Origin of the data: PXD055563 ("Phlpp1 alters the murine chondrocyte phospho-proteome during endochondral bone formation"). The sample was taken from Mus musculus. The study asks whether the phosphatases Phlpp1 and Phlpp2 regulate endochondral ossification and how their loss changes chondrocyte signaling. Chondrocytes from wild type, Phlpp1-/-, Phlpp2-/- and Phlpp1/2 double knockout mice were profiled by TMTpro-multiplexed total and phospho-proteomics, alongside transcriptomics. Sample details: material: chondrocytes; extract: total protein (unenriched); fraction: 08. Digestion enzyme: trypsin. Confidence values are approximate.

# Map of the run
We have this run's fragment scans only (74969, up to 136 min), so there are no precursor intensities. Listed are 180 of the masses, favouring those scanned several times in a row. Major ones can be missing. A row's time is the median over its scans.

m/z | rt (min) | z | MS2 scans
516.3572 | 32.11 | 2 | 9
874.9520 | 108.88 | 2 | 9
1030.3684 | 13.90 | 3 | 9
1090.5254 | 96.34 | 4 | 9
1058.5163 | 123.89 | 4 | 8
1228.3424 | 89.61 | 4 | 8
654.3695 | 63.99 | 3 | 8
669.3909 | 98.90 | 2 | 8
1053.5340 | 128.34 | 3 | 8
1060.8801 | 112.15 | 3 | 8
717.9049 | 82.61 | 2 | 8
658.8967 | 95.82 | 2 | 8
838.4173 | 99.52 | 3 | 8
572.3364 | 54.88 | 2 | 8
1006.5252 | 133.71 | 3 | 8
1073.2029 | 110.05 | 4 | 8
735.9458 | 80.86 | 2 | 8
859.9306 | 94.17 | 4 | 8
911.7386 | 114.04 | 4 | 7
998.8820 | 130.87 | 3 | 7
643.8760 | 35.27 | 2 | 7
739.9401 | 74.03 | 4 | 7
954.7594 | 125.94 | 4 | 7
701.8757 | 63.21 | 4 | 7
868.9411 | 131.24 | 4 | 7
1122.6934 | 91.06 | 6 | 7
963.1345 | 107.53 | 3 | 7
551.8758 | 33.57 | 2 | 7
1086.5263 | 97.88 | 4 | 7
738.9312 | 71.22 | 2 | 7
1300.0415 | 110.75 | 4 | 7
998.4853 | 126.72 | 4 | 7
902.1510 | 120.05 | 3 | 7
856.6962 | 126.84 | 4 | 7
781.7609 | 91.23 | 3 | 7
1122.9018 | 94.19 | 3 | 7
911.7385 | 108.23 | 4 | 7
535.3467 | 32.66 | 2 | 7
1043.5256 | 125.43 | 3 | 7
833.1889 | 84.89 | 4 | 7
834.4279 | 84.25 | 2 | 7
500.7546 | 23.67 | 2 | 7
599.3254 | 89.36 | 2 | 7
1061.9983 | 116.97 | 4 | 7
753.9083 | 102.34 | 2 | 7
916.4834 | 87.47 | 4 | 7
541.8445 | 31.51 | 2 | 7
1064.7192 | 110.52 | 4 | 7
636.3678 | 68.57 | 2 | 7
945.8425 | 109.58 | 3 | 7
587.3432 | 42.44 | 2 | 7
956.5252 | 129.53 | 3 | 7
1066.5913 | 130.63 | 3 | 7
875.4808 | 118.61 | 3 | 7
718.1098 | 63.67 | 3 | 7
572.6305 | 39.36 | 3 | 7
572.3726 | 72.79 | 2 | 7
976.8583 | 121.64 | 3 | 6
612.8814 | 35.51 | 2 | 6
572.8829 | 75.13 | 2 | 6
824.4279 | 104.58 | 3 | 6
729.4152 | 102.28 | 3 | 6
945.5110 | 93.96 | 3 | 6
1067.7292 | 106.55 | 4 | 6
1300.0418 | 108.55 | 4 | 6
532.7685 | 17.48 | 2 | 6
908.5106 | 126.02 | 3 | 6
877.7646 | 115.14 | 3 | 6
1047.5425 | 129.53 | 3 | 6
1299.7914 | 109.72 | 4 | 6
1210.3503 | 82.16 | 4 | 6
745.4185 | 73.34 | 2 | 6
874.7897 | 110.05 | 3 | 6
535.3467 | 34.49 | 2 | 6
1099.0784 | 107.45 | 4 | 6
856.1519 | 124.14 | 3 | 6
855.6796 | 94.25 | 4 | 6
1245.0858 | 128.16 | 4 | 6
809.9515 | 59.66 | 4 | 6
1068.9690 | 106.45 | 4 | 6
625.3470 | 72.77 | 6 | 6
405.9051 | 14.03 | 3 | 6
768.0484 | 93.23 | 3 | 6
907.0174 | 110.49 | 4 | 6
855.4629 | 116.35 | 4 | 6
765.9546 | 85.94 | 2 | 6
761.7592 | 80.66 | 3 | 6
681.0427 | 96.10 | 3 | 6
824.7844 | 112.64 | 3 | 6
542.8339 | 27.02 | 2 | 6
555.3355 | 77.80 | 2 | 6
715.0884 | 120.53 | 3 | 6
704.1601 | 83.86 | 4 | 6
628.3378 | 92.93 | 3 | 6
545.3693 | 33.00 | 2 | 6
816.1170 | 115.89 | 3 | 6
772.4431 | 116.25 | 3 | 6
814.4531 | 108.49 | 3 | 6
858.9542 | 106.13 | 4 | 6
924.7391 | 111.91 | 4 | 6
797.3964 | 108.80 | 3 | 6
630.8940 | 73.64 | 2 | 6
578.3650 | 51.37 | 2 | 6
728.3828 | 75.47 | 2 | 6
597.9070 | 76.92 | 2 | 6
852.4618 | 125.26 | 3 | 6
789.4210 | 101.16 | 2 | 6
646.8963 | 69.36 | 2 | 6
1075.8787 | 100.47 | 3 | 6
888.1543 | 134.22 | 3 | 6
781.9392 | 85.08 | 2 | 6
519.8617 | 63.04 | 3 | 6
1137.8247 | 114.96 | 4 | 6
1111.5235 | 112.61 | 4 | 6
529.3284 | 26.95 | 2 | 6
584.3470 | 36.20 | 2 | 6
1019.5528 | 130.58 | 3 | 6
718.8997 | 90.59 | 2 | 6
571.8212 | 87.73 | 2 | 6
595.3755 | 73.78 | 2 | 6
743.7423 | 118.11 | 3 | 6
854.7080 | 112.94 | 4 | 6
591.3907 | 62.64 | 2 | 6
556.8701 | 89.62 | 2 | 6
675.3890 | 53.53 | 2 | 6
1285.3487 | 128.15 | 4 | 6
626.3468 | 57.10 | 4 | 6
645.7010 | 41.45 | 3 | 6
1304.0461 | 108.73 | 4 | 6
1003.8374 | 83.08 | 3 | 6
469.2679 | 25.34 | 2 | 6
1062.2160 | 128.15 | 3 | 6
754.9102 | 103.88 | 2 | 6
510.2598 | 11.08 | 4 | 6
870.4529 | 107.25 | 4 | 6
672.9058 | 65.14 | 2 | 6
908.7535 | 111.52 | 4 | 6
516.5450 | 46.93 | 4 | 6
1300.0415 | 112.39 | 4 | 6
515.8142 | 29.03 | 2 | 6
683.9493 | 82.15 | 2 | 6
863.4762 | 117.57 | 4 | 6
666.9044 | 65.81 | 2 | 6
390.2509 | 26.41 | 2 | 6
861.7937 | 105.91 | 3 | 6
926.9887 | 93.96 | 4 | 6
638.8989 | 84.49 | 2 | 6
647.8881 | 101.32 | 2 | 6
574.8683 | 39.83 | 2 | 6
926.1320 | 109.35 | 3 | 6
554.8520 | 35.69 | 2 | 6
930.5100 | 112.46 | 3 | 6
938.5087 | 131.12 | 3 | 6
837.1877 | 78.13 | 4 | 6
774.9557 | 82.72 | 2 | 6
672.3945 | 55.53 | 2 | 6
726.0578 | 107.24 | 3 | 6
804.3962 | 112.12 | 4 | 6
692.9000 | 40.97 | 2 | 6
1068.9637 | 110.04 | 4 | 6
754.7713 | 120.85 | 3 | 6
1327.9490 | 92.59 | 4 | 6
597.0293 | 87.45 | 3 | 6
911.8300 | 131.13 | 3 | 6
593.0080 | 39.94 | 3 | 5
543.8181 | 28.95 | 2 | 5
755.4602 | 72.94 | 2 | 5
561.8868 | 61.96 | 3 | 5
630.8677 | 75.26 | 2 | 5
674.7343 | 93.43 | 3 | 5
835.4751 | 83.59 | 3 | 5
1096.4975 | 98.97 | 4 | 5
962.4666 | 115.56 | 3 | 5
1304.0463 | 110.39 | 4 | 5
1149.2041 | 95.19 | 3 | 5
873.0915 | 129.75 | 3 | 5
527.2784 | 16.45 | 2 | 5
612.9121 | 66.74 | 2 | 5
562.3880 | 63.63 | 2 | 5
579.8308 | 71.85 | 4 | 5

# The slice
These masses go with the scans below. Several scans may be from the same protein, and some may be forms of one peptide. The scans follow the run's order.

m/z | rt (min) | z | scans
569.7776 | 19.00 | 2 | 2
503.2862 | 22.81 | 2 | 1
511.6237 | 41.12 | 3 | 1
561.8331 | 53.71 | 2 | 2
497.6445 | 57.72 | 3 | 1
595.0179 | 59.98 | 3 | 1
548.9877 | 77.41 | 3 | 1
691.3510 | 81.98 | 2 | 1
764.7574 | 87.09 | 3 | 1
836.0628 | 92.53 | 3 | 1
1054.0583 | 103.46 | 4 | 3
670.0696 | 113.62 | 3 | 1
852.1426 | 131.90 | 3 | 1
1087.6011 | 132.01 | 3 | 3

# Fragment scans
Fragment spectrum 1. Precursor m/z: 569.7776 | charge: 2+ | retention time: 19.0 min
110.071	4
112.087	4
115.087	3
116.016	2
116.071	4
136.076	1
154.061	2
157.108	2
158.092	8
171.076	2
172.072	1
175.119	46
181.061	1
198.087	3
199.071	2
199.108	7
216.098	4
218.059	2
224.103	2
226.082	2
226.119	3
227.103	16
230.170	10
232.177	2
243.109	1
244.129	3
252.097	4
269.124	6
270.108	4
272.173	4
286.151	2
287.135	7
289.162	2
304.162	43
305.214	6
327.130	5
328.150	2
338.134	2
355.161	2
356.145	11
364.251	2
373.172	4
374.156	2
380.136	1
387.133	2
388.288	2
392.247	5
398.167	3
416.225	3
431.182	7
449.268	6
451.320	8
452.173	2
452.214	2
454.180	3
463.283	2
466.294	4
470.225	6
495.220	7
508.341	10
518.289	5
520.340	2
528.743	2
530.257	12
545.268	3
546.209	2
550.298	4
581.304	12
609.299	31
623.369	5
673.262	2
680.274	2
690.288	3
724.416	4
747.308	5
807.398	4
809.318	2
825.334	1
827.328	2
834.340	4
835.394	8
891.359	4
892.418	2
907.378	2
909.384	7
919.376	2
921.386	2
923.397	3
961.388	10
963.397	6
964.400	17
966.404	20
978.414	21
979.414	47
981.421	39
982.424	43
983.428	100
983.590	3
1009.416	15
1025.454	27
Identified fragments: 175.12 y1 +R; 304.16 y2 +E; 530.26 y4 +PE; 690.29 y5 +C[Carbamidomethyl]; 747.31 y6 +G; 374.16 y6^2; 392.25 b1 +[TMTpro]-S; 449.27 b2 +G; 609.30 b3 +C[Carbamidomethyl]; 835.39 b5 +PE; 157.11 y1-H2O; 158.09 y1-NH3; 286.15 y2-H2O; 287.14 y2-NH3; 673.26 y5-NH3; 364.25 a1; 581.30 a3; 807.40 a5; 338.13 int. PEE-H2O; 356.15 int. PEE; 387.13 int. C[Carbamidomethyl]PE; 112.09 immonium R-NH3; 305.21 cleaved tag
Possible sequences: {"[TMTpro]-SGC[Carbamidomethyl]PEER": "99%"}

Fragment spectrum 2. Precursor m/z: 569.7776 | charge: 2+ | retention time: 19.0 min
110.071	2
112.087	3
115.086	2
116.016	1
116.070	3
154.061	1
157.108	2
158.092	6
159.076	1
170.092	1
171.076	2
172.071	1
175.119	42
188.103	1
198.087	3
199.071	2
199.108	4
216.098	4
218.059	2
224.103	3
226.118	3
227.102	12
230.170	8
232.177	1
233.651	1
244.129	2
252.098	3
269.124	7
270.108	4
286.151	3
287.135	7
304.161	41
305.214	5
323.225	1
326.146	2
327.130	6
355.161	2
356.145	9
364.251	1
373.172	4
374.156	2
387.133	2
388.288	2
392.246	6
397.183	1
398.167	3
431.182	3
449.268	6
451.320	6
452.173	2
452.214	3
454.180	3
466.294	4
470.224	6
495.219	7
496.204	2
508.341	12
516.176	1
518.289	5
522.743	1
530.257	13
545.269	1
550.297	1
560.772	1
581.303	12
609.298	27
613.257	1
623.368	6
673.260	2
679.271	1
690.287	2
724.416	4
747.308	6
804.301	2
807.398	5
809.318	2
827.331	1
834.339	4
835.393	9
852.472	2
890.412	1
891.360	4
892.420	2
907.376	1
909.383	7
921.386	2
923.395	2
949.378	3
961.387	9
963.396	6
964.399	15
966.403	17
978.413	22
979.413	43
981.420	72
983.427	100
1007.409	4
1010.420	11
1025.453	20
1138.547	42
Same precursor as scan 1 and at about the same time. Shared peaks include that scan's b3, b5, y1, y2, y4, y5, y6 and y6^2.
Identified fragments: 175.12 y1 +R; 304.16 y2 +E; 530.26 y4 +PE; 690.29 y5 +C[Carbamidomethyl]; 747.31 y6 +G; 374.16 y6^2; 392.25 b1 +[TMTpro]-S; 449.27 b2 +G; 609.30 b3 +C[Carbamidomethyl]; 835.39 b5 +PE; 157.11 y1-H2O; 158.09 y1-NH3; 286.15 y2-H2O; 287.14 y2-NH3; 673.26 y5-NH3; 364.25 a1; 581.30 a3; 807.40 a5; 560.77 parent-H2O^2; 1138.55 parent; 356.15 int. PEE; 387.13 int. C[Carbamidomethyl]PE; 516.18 int. C[Carbamidomethyl]PEE; 112.09 immonium R-NH3; 305.21 cleaved tag
Possible sequences: {"[TMTpro]-SGC[Carbamidomethyl]PEER": "99%"}

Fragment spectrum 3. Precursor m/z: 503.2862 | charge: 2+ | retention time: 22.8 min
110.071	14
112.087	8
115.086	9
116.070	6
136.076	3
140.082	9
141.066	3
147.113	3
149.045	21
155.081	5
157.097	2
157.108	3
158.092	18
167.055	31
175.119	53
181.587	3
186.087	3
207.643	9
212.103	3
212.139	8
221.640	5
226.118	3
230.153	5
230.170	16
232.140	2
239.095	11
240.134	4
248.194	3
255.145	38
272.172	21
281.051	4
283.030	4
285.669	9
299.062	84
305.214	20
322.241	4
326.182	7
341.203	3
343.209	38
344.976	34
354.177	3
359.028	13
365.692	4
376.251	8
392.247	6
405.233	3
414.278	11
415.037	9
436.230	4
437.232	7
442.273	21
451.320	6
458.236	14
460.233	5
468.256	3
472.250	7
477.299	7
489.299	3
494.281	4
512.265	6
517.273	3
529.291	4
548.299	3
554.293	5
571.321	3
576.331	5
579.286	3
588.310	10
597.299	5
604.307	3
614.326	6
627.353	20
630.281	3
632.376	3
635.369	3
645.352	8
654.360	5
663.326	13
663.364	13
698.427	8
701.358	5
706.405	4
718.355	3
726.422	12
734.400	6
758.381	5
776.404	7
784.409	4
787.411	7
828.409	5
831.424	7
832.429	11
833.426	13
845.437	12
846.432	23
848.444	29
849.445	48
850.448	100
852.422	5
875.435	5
Identified fragments: 175.12 y1 +R; 272.17 y2 +P; 343.21 y3 +A; 517.27 y5 +SS; 614.33 y6 +P; 392.25 b1 +[TMTpro]-S; 489.30 b2 +P; 576.33 b3 +S; 663.36 b4 +S; 734.40 b5 +A; 157.11 y1-H2O; 158.09 y1-NH3; 255.15 y2-NH3; 326.18 y3-NH3; 597.30 y6-NH3; 645.35 b4-H2O; 635.37 a4; 706.41 a5; 494.28 parent-H2O^2; 112.09 immonium R-NH3; 305.21 cleaved tag
Possible sequences: {"[TMTpro]-SPSSAPR": "45%", "[TMTpro]-PSSSAPR": "30%"}

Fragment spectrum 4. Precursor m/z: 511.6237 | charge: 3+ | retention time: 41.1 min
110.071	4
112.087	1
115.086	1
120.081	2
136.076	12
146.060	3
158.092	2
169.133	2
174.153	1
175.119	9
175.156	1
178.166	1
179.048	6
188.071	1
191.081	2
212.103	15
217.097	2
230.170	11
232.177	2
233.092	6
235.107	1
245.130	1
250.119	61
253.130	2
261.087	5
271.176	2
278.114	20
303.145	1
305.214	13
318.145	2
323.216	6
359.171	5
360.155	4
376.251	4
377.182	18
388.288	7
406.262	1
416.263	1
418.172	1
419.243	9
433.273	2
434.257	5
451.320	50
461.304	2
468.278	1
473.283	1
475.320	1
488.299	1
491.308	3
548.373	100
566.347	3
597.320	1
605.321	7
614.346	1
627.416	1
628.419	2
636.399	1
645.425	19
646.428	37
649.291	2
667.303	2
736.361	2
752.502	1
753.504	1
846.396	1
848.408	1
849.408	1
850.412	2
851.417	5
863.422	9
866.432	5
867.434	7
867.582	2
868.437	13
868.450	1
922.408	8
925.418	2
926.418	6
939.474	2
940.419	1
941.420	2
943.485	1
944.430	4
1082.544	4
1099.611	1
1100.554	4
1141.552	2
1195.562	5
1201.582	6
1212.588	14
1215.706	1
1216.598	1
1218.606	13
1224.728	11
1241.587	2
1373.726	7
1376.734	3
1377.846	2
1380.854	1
Identified fragments: 451.32 y1 +K[TMTpro]; 566.35 y2 +D; 1099.61 y6; 434.26 b1 +[TMTpro]-E; 597.32 b2 +Y; 868.45 b4 +RD; 1082.54 b6 +VD; 851.42 b4-NH3; 406.26 a1; 112.09 immonium R-NH3; 136.08 immonium Y; 305.21 cleaved tag
Possible sequences: {"[TMTpro]-EYRDVDK[TMTpro]": "90%"}

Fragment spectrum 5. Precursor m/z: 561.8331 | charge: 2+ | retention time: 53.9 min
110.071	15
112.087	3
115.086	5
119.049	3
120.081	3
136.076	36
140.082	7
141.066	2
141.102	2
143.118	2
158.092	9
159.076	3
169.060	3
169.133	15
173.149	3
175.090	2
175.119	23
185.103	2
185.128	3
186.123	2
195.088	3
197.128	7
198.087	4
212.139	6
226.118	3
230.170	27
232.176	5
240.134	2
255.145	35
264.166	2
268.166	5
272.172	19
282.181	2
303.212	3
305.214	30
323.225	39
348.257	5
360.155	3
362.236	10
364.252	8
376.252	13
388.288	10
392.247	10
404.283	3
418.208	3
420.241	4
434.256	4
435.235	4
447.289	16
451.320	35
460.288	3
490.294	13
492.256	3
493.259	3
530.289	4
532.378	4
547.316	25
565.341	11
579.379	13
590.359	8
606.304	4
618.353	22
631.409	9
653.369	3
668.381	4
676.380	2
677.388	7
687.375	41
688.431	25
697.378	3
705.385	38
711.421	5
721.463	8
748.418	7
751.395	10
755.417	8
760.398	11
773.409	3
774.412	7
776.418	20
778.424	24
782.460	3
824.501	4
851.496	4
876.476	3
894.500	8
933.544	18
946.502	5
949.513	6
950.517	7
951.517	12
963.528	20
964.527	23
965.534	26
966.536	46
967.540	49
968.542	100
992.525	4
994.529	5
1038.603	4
Identified fragments: 175.12 y1 +R; 272.17 y2 +P; 435.24 y3 +Y; 492.26 y4 +G; 676.38 y6 +LA; 376.25 b1 +[TMTpro]-A; 447.29 b2 +A; 631.41 b4 +LA; 688.43 b5 +G; 851.50 b6 +Y; 158.09 y1-NH3; 255.15 y2-NH3; 418.21 y3-NH3; 348.26 a1; 532.38 a3; 112.09 immonium R-NH3; 136.08 immonium Y; 305.21 cleaved tag
Possible sequences: {"[TMTpro]-AALAGYPR": "99%"}

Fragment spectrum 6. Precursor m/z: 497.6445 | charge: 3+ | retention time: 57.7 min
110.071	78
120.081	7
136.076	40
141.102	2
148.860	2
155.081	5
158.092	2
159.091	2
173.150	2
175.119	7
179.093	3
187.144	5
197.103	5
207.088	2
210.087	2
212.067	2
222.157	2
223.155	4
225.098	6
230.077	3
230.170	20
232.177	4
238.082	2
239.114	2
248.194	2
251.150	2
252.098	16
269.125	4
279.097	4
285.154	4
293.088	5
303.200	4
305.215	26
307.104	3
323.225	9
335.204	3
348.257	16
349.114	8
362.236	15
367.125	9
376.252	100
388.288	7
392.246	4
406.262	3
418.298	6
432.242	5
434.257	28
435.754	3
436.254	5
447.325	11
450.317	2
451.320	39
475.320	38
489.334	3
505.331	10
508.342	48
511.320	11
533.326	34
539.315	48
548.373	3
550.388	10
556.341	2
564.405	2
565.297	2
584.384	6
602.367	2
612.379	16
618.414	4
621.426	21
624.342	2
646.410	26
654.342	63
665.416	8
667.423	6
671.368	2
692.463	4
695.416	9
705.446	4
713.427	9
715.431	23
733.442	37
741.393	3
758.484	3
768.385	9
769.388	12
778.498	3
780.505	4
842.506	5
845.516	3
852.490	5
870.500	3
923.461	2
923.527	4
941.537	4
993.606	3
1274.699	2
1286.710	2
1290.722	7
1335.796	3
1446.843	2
Identified fragments: 451.32 y1 +K[TMTpro]; 508.34 y2 +G; 621.43 y3 +I; 758.48 y4 +H; 845.52 y5 +S; 434.26 b1 +[TMTpro]-E; 533.33 b2 +V; 646.41 b3 +I; 733.44 b4 +S; 870.50 b5 +H; 435.75 b5^2; 715.43 b4-H2O; 852.49 b5-H2O; 406.26 a1; 505.33 a2; 618.41 a3; 705.45 a4; 842.51 a5; 110.07 immonium H; 305.22 cleaved tag
Possible sequences: {"[TMTpro]-EVISHIGK[TMTpro]": "99%"}

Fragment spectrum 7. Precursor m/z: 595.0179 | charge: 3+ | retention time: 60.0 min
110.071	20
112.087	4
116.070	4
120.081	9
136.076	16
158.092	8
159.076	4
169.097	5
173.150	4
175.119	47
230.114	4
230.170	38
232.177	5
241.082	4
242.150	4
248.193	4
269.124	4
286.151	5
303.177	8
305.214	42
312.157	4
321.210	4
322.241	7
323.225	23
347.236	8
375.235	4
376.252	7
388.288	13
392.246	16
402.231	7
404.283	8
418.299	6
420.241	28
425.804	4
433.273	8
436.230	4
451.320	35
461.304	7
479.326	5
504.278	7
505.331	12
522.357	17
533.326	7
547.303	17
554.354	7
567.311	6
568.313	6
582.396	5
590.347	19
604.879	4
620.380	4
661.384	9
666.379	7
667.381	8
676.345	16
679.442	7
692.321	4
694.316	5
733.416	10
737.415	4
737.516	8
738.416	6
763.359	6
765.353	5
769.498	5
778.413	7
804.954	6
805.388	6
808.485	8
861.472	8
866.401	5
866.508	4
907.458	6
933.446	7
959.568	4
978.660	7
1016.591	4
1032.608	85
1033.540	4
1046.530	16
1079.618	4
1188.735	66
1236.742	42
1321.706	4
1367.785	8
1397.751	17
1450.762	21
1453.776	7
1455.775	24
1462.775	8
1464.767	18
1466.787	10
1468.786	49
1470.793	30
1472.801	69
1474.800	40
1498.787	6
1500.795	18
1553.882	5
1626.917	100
Identified fragments: 175.12 y1 +R; 303.18 y2 +Q; 547.30 y4 +ML; 676.35 y5 +E; 805.39 y6 +E; 933.45 y7 +Q; 1046.53 y8 +L; 737.52 b1 +[TMTpro]-K[TMTpro]; 425.80 b2^2 +L; 978.66 b3 +Q; 554.35 b4^2 +E; 1236.74 b5 +E; 1367.79 b6 +M; 158.09 y1-NH3; 286.15 y2-NH3; 112.09 immonium R-NH3; 305.21 cleaved tag
Possible sequences: {"[TMTpro]-K[TMTpro]LQEEMLQR": "99%"}

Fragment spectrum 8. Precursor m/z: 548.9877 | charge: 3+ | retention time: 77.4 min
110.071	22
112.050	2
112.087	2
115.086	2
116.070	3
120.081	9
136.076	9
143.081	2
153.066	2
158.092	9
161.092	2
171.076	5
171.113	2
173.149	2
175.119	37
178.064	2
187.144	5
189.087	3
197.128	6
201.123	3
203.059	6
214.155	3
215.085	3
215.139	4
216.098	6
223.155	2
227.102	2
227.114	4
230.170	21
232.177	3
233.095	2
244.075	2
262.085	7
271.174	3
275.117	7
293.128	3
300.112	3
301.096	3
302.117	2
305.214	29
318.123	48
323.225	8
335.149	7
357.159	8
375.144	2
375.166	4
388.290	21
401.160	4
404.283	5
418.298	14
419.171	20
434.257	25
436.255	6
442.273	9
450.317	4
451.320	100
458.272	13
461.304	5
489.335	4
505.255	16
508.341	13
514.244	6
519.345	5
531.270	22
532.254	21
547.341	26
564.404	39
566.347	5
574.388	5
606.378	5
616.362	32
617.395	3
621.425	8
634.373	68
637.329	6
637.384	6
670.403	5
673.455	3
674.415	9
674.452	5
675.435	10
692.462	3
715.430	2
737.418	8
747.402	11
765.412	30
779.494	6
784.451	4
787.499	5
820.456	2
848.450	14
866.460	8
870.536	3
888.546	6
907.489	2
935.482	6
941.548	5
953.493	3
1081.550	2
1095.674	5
Identified fragments: 451.32 y1 +K[TMTpro]; 564.40 y2 +L; 692.46 y3 +Q; 779.49 y4 +S; 434.26 b1 +[TMTpro]-E; 547.34 b2 +L; 634.37 b3 +S; 765.41 b4 +M; 866.46 b5 +T; 953.49 b6 +S; 1081.55 b7 +Q; 674.45 y3-H2O; 675.44 y3-NH3; 616.36 b3-H2O; 747.40 b4-H2O; 848.45 b5-H2O; 935.48 b6-H2O; 519.35 a2; 606.38 a3; 737.42 a4; 305.21 cleaved tag
Possible sequences: {"[TMTpro]-ELSMTSQLK[TMTpro]": "99%"}
Probably co-isolated: [TMTpro]-LAQGLTHLGK[TMTpro] [z=3] - 489.34 b2; 508.34 y2; 617.40 b3; 621.43 y3; 674.42 b4; 787.50 b5; 888.55 b6

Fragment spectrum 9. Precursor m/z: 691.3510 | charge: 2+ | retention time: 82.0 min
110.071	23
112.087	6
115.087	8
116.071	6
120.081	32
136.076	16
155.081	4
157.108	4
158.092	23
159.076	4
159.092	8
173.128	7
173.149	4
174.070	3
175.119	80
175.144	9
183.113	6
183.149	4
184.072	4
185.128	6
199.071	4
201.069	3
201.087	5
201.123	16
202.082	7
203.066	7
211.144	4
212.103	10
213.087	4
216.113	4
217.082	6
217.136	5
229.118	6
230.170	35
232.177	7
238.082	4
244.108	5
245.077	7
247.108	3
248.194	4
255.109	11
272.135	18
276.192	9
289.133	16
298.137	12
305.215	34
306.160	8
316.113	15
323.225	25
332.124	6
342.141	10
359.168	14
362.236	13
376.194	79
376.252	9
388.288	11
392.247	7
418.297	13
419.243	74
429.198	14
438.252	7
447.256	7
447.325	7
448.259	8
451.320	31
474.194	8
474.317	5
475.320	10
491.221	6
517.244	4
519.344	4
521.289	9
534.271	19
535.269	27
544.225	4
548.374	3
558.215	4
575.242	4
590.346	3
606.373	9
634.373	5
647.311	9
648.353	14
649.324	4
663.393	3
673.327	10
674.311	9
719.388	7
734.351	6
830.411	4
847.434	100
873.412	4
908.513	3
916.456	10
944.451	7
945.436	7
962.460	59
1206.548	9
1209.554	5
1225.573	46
Identified fragments: 175.12 y1 +R; 306.16 y2 +M; 419.24 y3 +I; 534.27 y4 +D; 734.35 y6 +AE; 847.43 y7 +L; 962.46 y8 +N[Deamidated]; 535.27 b2 +[TMTpro]-DN[Deamidated]; 648.35 b3 +L; 719.39 b4 +A; 157.11 y1-H2O; 158.09 y1-NH3; 289.13 y2-NH3; 517.24 y4-NH3; 359.17 y6-NH3^2; 944.45 y8-H2O; 392.25 a1; 316.11 int. AED; 429.20 int. N[Deamidated]LAE; 112.09 immonium R-NH3; 305.22 cleaved tag
Possible sequences: {"[TMTpro]-DN[Deamidated]LAEDIMR": "99%"}

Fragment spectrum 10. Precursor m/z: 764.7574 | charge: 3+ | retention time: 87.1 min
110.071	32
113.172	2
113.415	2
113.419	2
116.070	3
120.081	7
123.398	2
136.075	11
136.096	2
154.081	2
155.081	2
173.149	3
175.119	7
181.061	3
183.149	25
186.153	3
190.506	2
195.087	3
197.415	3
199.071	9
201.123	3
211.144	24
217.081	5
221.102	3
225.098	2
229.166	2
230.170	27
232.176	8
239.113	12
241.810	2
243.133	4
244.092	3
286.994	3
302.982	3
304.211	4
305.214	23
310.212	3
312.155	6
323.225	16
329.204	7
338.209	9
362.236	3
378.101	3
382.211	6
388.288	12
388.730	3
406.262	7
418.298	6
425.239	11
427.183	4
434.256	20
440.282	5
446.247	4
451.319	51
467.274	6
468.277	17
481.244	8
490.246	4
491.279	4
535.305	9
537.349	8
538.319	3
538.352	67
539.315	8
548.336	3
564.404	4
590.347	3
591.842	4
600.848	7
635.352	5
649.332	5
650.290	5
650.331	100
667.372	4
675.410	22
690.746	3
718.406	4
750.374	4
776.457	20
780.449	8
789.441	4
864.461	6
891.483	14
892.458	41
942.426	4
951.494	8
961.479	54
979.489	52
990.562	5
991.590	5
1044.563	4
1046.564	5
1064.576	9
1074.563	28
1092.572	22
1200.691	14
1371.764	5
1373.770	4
Identified fragments: 451.32 y1 +K[TMTpro]; 538.35 y2 +S; 675.41 y3 +H; 338.21 y3^2; 776.46 y4 +T; 388.73 y4^2; 891.48 y5 +D; 446.25 y5^2; 990.56 y6 +V; 1200.69 y8 +PL; 600.85 y8^2; 434.26 b1 +[TMTpro]-E; 535.31 b2 +T; 650.33 b3 +N[Deamidated]; 892.46 b5 +LE; 979.49 b6 +S; 1092.57 b7 +L; 329.20 y3-H2O^2; 591.84 y8-H2O^2; 961.48 b6-H2O; 1074.56 b7-H2O; 406.26 a1; 864.46 a5; 951.49 a6; 1064.58 a7; 183.15 int. LP-CO; 199.07 int. TN[Deamidated]-H2O; 201.12 int. SL; 211.14 int. LP; 217.08 int. TN[Deamidated]; 221.10 int. TH-H2O; 225.10 int. HS; 239.11 int. TH; 243.13 int. LE; 310.21 int. PLV; 425.24 int. PLVD; 110.07 immonium H; 305.21 cleaved tag
Possible sequences: {"[TMTpro]-ETN[Deamidated]LESLPLVDTHSK[TMTpro]": "99%"}

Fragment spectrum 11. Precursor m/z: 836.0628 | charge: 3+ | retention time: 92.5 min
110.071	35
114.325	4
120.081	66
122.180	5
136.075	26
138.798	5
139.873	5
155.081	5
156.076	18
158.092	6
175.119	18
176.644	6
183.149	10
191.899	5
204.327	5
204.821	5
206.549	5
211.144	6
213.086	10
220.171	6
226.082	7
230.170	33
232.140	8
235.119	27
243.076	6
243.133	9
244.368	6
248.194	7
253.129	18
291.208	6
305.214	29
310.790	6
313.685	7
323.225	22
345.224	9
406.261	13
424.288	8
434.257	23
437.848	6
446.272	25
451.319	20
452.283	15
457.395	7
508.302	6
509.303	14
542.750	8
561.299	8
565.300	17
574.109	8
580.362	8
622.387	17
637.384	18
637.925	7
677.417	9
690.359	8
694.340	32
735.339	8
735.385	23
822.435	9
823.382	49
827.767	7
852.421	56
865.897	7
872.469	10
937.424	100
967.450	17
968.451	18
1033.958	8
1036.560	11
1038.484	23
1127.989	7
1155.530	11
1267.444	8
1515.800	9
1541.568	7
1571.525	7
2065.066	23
Identified fragments: 175.12 y1 +R; 232.14 y2 +G; 345.22 y3 +I; 446.27 y4 +T; 561.30 y5 +D; 967.45 y8 +NYE; 1038.48 y9 +A; 434.26 b1 +[TMTpro]-E; 565.30 b2 +M; 694.34 b3 +E; 823.38 b4 +E; 937.42 b5 +N; 1155.53 b7 +FA; 158.09 y1-NH3; 406.26 a1; 120.08 immonium F; 136.08 immonium Y; 305.21 cleaved tag; 968.45 y8 isotope
Possible sequences: {"[TMTpro]-EMEENFALEAANYEDTIGR": "99%"}

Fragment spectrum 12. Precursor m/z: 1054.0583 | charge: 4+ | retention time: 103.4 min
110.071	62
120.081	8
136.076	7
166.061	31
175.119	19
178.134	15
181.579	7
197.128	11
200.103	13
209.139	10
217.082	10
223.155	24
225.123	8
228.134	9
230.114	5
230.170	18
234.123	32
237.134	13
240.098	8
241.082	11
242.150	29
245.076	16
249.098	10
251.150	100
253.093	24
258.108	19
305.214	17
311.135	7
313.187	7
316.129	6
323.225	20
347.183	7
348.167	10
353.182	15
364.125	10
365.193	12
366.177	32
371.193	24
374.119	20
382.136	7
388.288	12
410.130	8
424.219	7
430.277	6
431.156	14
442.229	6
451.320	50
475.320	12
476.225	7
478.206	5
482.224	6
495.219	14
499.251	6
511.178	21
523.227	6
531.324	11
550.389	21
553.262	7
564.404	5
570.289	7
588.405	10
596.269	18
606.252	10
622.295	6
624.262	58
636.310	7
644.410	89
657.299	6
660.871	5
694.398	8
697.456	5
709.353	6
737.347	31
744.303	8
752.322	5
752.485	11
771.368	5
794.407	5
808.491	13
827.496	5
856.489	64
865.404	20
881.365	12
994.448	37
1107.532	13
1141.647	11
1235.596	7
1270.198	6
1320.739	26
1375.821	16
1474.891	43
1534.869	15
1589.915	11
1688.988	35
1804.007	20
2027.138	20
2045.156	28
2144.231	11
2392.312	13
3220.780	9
Identified fragments: 175.12 y1 +R; 430.28 y4 +AAL; 531.32 y5 +T; 644.41 y6 +L; 856.49 y8 +PD; 1375.82 y10 +SK[TMTpro]; 1474.89 y11 +V; 1589.92 y12 +D; 1688.99 y13 +V; 1804.01 y14 +D; 2045.16 y16 +QI; 2144.23 y17 +V; 251.15 b2 +LH; 366.18 b3 +D; 495.22 b4 +E; 624.26 b5 +E; 737.35 b6 +I; 865.40 b7 +Q; 994.45 b8 +E; 1107.53 b9 +L; 1235.60 b10 +Q; 2027.14 y16-H2O; 2392.31 y19-NH3; 348.17 b3-H2O; 606.25 b5-H2O; 223.16 a2; 596.27 a5; 709.35 a6; 200.10 int. QA; 209.14 int. HV-CO; 217.08 int. DE-CO; 228.13 int. VQ; 230.11 int. QE-CO; 237.13 int. HV; 240.10 int. QE-H2O; 242.15 int. IQ; 245.08 int. DE; 253.09 int. HD; 258.11 int. QE; 313.19 int. LQA; 353.18 int. EIQ-H2O; 364.13 int. HDE-H2O; 365.19 int. QHV; 371.19 int. EIQ; 374.12 int. DEE; 382.14 int. HDE; 442.23 int. ELQA; 499.25 int. QELQ; 511.18 int. HDEE; 523.23 int. QEQH; 110.07 immonium H; 305.21 cleaved tag
Possible sequences: {"LHDEEIQELQAQIQEQHVQIDVDVSK[TMTpro]PDLTAALR": "99%"}

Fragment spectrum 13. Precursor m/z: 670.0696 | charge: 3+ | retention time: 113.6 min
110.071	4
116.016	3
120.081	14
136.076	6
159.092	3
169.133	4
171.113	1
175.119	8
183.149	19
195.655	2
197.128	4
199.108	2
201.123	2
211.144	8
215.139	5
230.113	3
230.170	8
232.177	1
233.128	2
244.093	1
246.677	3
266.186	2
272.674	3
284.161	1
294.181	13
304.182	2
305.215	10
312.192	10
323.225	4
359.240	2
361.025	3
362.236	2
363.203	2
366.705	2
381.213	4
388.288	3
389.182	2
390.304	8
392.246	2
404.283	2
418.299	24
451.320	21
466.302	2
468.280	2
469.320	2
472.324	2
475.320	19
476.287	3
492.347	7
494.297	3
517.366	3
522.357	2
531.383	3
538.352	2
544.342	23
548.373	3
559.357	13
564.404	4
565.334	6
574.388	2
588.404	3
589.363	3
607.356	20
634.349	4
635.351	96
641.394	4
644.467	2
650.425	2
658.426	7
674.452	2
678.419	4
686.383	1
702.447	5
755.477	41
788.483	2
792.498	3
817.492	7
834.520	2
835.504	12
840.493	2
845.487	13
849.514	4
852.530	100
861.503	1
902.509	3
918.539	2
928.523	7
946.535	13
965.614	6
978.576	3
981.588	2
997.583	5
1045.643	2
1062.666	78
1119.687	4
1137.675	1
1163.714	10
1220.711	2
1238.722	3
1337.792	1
Identified fragments: 175.12 y1 +R; 359.24 y3 +AI; 472.32 y4 +I; 559.36 y5 +S; 658.43 y6 +V; 755.48 y7 +P; 852.53 y8 +P; 965.61 y9 +L; 1062.67 y10 +P; 1163.71 y11 +T; 418.30 b1 +[TMTpro]-I; 475.32 b2 +G; 635.35 b3 +C[Carbamidomethyl]; 845.49 b5 +PL; 946.54 b6 +T; 641.39 y6-NH3; 834.52 y8-H2O; 835.50 y8-NH3; 1045.64 y10-NH3; 678.42 y13-H2O^2; 928.52 b6-H2O; 390.30 a1; 607.36 a3; 817.49 a5; 918.54 a6; 169.13 int. PV-CO; 171.11 int. TP-CO; 183.15 int. PL-CO; 197.13 int. PV; 199.11 int. TP; 201.12 int. SI; 211.14 int. PL; 215.14 int. LT; 284.16 int. PVS; 294.18 int. PPV; 312.19 int. PLT; 381.21 int. PPVS; 468.28 int. PVSIA; 494.30 int. PPVSI; 565.33 int. PPVSIA; 305.22 cleaved tag
Possible sequences: {"[TMTpro]-IGC[Carbamidomethyl]PLTPLPPVSIAIR": "99%"}

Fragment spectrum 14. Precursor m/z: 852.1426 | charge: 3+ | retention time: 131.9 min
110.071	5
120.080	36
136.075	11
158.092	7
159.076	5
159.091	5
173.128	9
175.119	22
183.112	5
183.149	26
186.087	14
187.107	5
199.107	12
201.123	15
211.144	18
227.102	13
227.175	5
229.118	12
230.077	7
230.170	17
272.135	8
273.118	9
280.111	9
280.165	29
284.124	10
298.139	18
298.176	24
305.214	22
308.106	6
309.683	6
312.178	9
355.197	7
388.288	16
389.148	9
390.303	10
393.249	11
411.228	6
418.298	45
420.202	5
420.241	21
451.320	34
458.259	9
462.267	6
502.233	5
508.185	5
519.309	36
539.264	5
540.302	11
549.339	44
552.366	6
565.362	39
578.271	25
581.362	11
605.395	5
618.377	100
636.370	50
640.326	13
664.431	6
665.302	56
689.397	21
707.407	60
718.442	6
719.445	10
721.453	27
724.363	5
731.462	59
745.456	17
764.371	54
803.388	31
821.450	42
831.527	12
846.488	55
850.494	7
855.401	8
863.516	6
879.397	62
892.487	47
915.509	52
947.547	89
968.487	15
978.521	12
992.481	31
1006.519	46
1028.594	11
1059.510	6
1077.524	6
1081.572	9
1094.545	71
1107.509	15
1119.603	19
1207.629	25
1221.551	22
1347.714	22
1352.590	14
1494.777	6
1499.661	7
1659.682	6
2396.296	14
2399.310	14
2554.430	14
Identified fragments: 451.32 y1 +K[TMTpro]; 565.36 y2 +N; 664.43 y3 +V; 721.45 y4 +G; 850.49 y5 +E; 947.55 y6 +P; 420.24 b1 +[TMTpro]-D; 519.31 b2 +V; 618.38 b3 +V; 731.46 b4 +L; 846.49 b5 +D; 1006.52 b6 +C[Carbamidomethyl]; 1119.60 b7 +L; 1347.71 b9 +LD; 1494.78 b10 +F; 978.52 a6; 284.12 int. PEG; 389.15 int. LDC[Carbamidomethyl]; 502.23 int. LDC[Carbamidomethyl]L; 120.08 immonium F; 305.21 cleaved tag
Possible sequences: {"[TMTpro]-DVVLDC[Carbamidomethyl]LLDFLPEGVNK[TMTpro]": "99%"}

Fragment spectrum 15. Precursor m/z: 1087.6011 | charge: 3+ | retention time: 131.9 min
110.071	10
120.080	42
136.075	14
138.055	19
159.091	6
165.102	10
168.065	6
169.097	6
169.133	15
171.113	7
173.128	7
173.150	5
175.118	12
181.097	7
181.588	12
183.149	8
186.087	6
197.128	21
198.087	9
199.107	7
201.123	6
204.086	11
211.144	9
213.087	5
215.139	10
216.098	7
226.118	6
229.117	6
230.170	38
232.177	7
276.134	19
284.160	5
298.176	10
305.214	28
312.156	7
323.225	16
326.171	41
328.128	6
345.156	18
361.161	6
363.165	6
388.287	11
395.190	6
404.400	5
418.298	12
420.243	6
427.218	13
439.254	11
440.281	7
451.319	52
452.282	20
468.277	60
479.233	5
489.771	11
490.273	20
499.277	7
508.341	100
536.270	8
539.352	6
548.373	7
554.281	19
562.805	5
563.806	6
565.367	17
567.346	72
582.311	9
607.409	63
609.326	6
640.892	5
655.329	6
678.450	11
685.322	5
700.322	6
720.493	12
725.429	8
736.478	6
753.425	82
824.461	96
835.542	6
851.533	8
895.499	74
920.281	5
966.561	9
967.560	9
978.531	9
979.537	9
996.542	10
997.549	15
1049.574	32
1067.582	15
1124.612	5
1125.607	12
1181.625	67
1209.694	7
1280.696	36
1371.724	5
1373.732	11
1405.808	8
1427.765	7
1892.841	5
Identified fragments: 451.32 y1 +K[TMTpro]; 508.34 y2 +G; 607.41 y3 +V; 720.49 y4 +I; 851.53 y5 +M; 966.56 y6 +D; 468.28 b1 +[TMTpro]-Y; 567.35 b2 +V; 753.43 b3 +W; 824.46 b4 +A; 895.50 b5 +A; 996.54 b6 +T; 1067.58 b7 +A; 1124.61 b8 +G; 1181.63 b9 +G; 1280.70 b10 +V; 1427.77 b11 +F; 978.53 b6-H2O; 1049.57 b7-H2O; 440.28 a1; 539.35 a2; 725.43 a3; 169.13 int. PV-CO; 171.11 int. TP-CO; 173.13 int. SI-CO; 181.10 int. TP-H2O; 186.09 int. AGG; 197.13 int. PV; 198.09 int. QS-H2O; 199.11 int. TP; 201.12 int. SI; 215.14 int. IT; 216.10 int. QS; 229.12 int. VE; 276.13 int. FQ; 298.18 int. TPV; 326.17 int. PVE; 345.16 int. FQS-H2O; 363.17 int. FQS; 427.22 int. TPVE; 439.25 int. PVEI; 554.28 int. PVEID; 685.32 int. PVEIDM; 120.08 immonium F; 136.08 immonium Y; 159.09 immonium W; 305.21 cleaved tag; 967.56 y6 isotope; 979.54 b6-H2O isotope
Possible sequences: {"[TMTpro]-YVWAATAGGVFQSITPVEIDMIVGK[TMTpro]": "99%"}

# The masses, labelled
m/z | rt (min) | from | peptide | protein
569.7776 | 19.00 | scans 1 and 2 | [TMTpro]-SGC[Carbamidomethyl]PEER | Rab3gap1
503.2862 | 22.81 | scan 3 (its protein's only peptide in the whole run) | [TMTpro]-SPSSAPR (only a guess) | Ifi203, if the peptide is right (rests on one peptide)
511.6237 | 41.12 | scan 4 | [TMTpro]-EYRDVDK[TMTpro] | Cap1
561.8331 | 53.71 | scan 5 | [TMTpro]-AALAGYPR | Pafah1b3
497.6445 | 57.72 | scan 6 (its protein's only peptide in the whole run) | [TMTpro]-EVISHIGK[TMTpro] | Stx18 (rests on one peptide)
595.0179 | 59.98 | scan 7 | [TMTpro]-K[TMTpro]LQEEMLQR | Vim
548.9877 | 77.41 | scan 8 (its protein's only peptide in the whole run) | [TMTpro]-ELSMTSQLK[TMTpro] | Stn1 (rests on one peptide)
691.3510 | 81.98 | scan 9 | [TMTpro]-DN[Deamidated]LAEDIMR | Vim
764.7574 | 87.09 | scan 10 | [TMTpro]-ETN[Deamidated]LESLPLVDTHSK[TMTpro] | Vim
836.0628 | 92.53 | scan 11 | [TMTpro]-EMEENFALEAANYEDTIGR | Vim (or a close relative)
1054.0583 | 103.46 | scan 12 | LHDEEIQELQAQIQEQHVQIDVDVSK[TMTpro]PDLTAALR | Vim
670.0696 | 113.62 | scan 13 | [TMTpro]-IGC[Carbamidomethyl]PLTPLPPVSIAIR | Rab3gap1
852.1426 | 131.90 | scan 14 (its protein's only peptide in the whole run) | [TMTpro]-DVVLDC[Carbamidomethyl]LLDFLPEGVNK[TMTpro] | Tent5a (rests on one peptide)
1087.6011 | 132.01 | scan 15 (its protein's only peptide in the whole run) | [TMTpro]-YVWAATAGGVFQSITPVEIDMIVGK[TMTpro] | Pfn2 (rests on one peptide)

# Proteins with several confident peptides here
- Scans 1, 2 and 13: 2 peptides of Rab3 GTPase-activating protein catalytic subunit (Rab3gap1, Q80UJ7). These scans cover residues 216-231 and 917-923 of its 981 residues.
- Scans 7, 9, 10, 11 and 12: 5 peptides of Vimentin (Vim, P20152). These scans cover residues 176-184, 188-196, 237-270, 346-364 and 425-439 of its 466 residues. 1 of the peptides could also come from a close relative.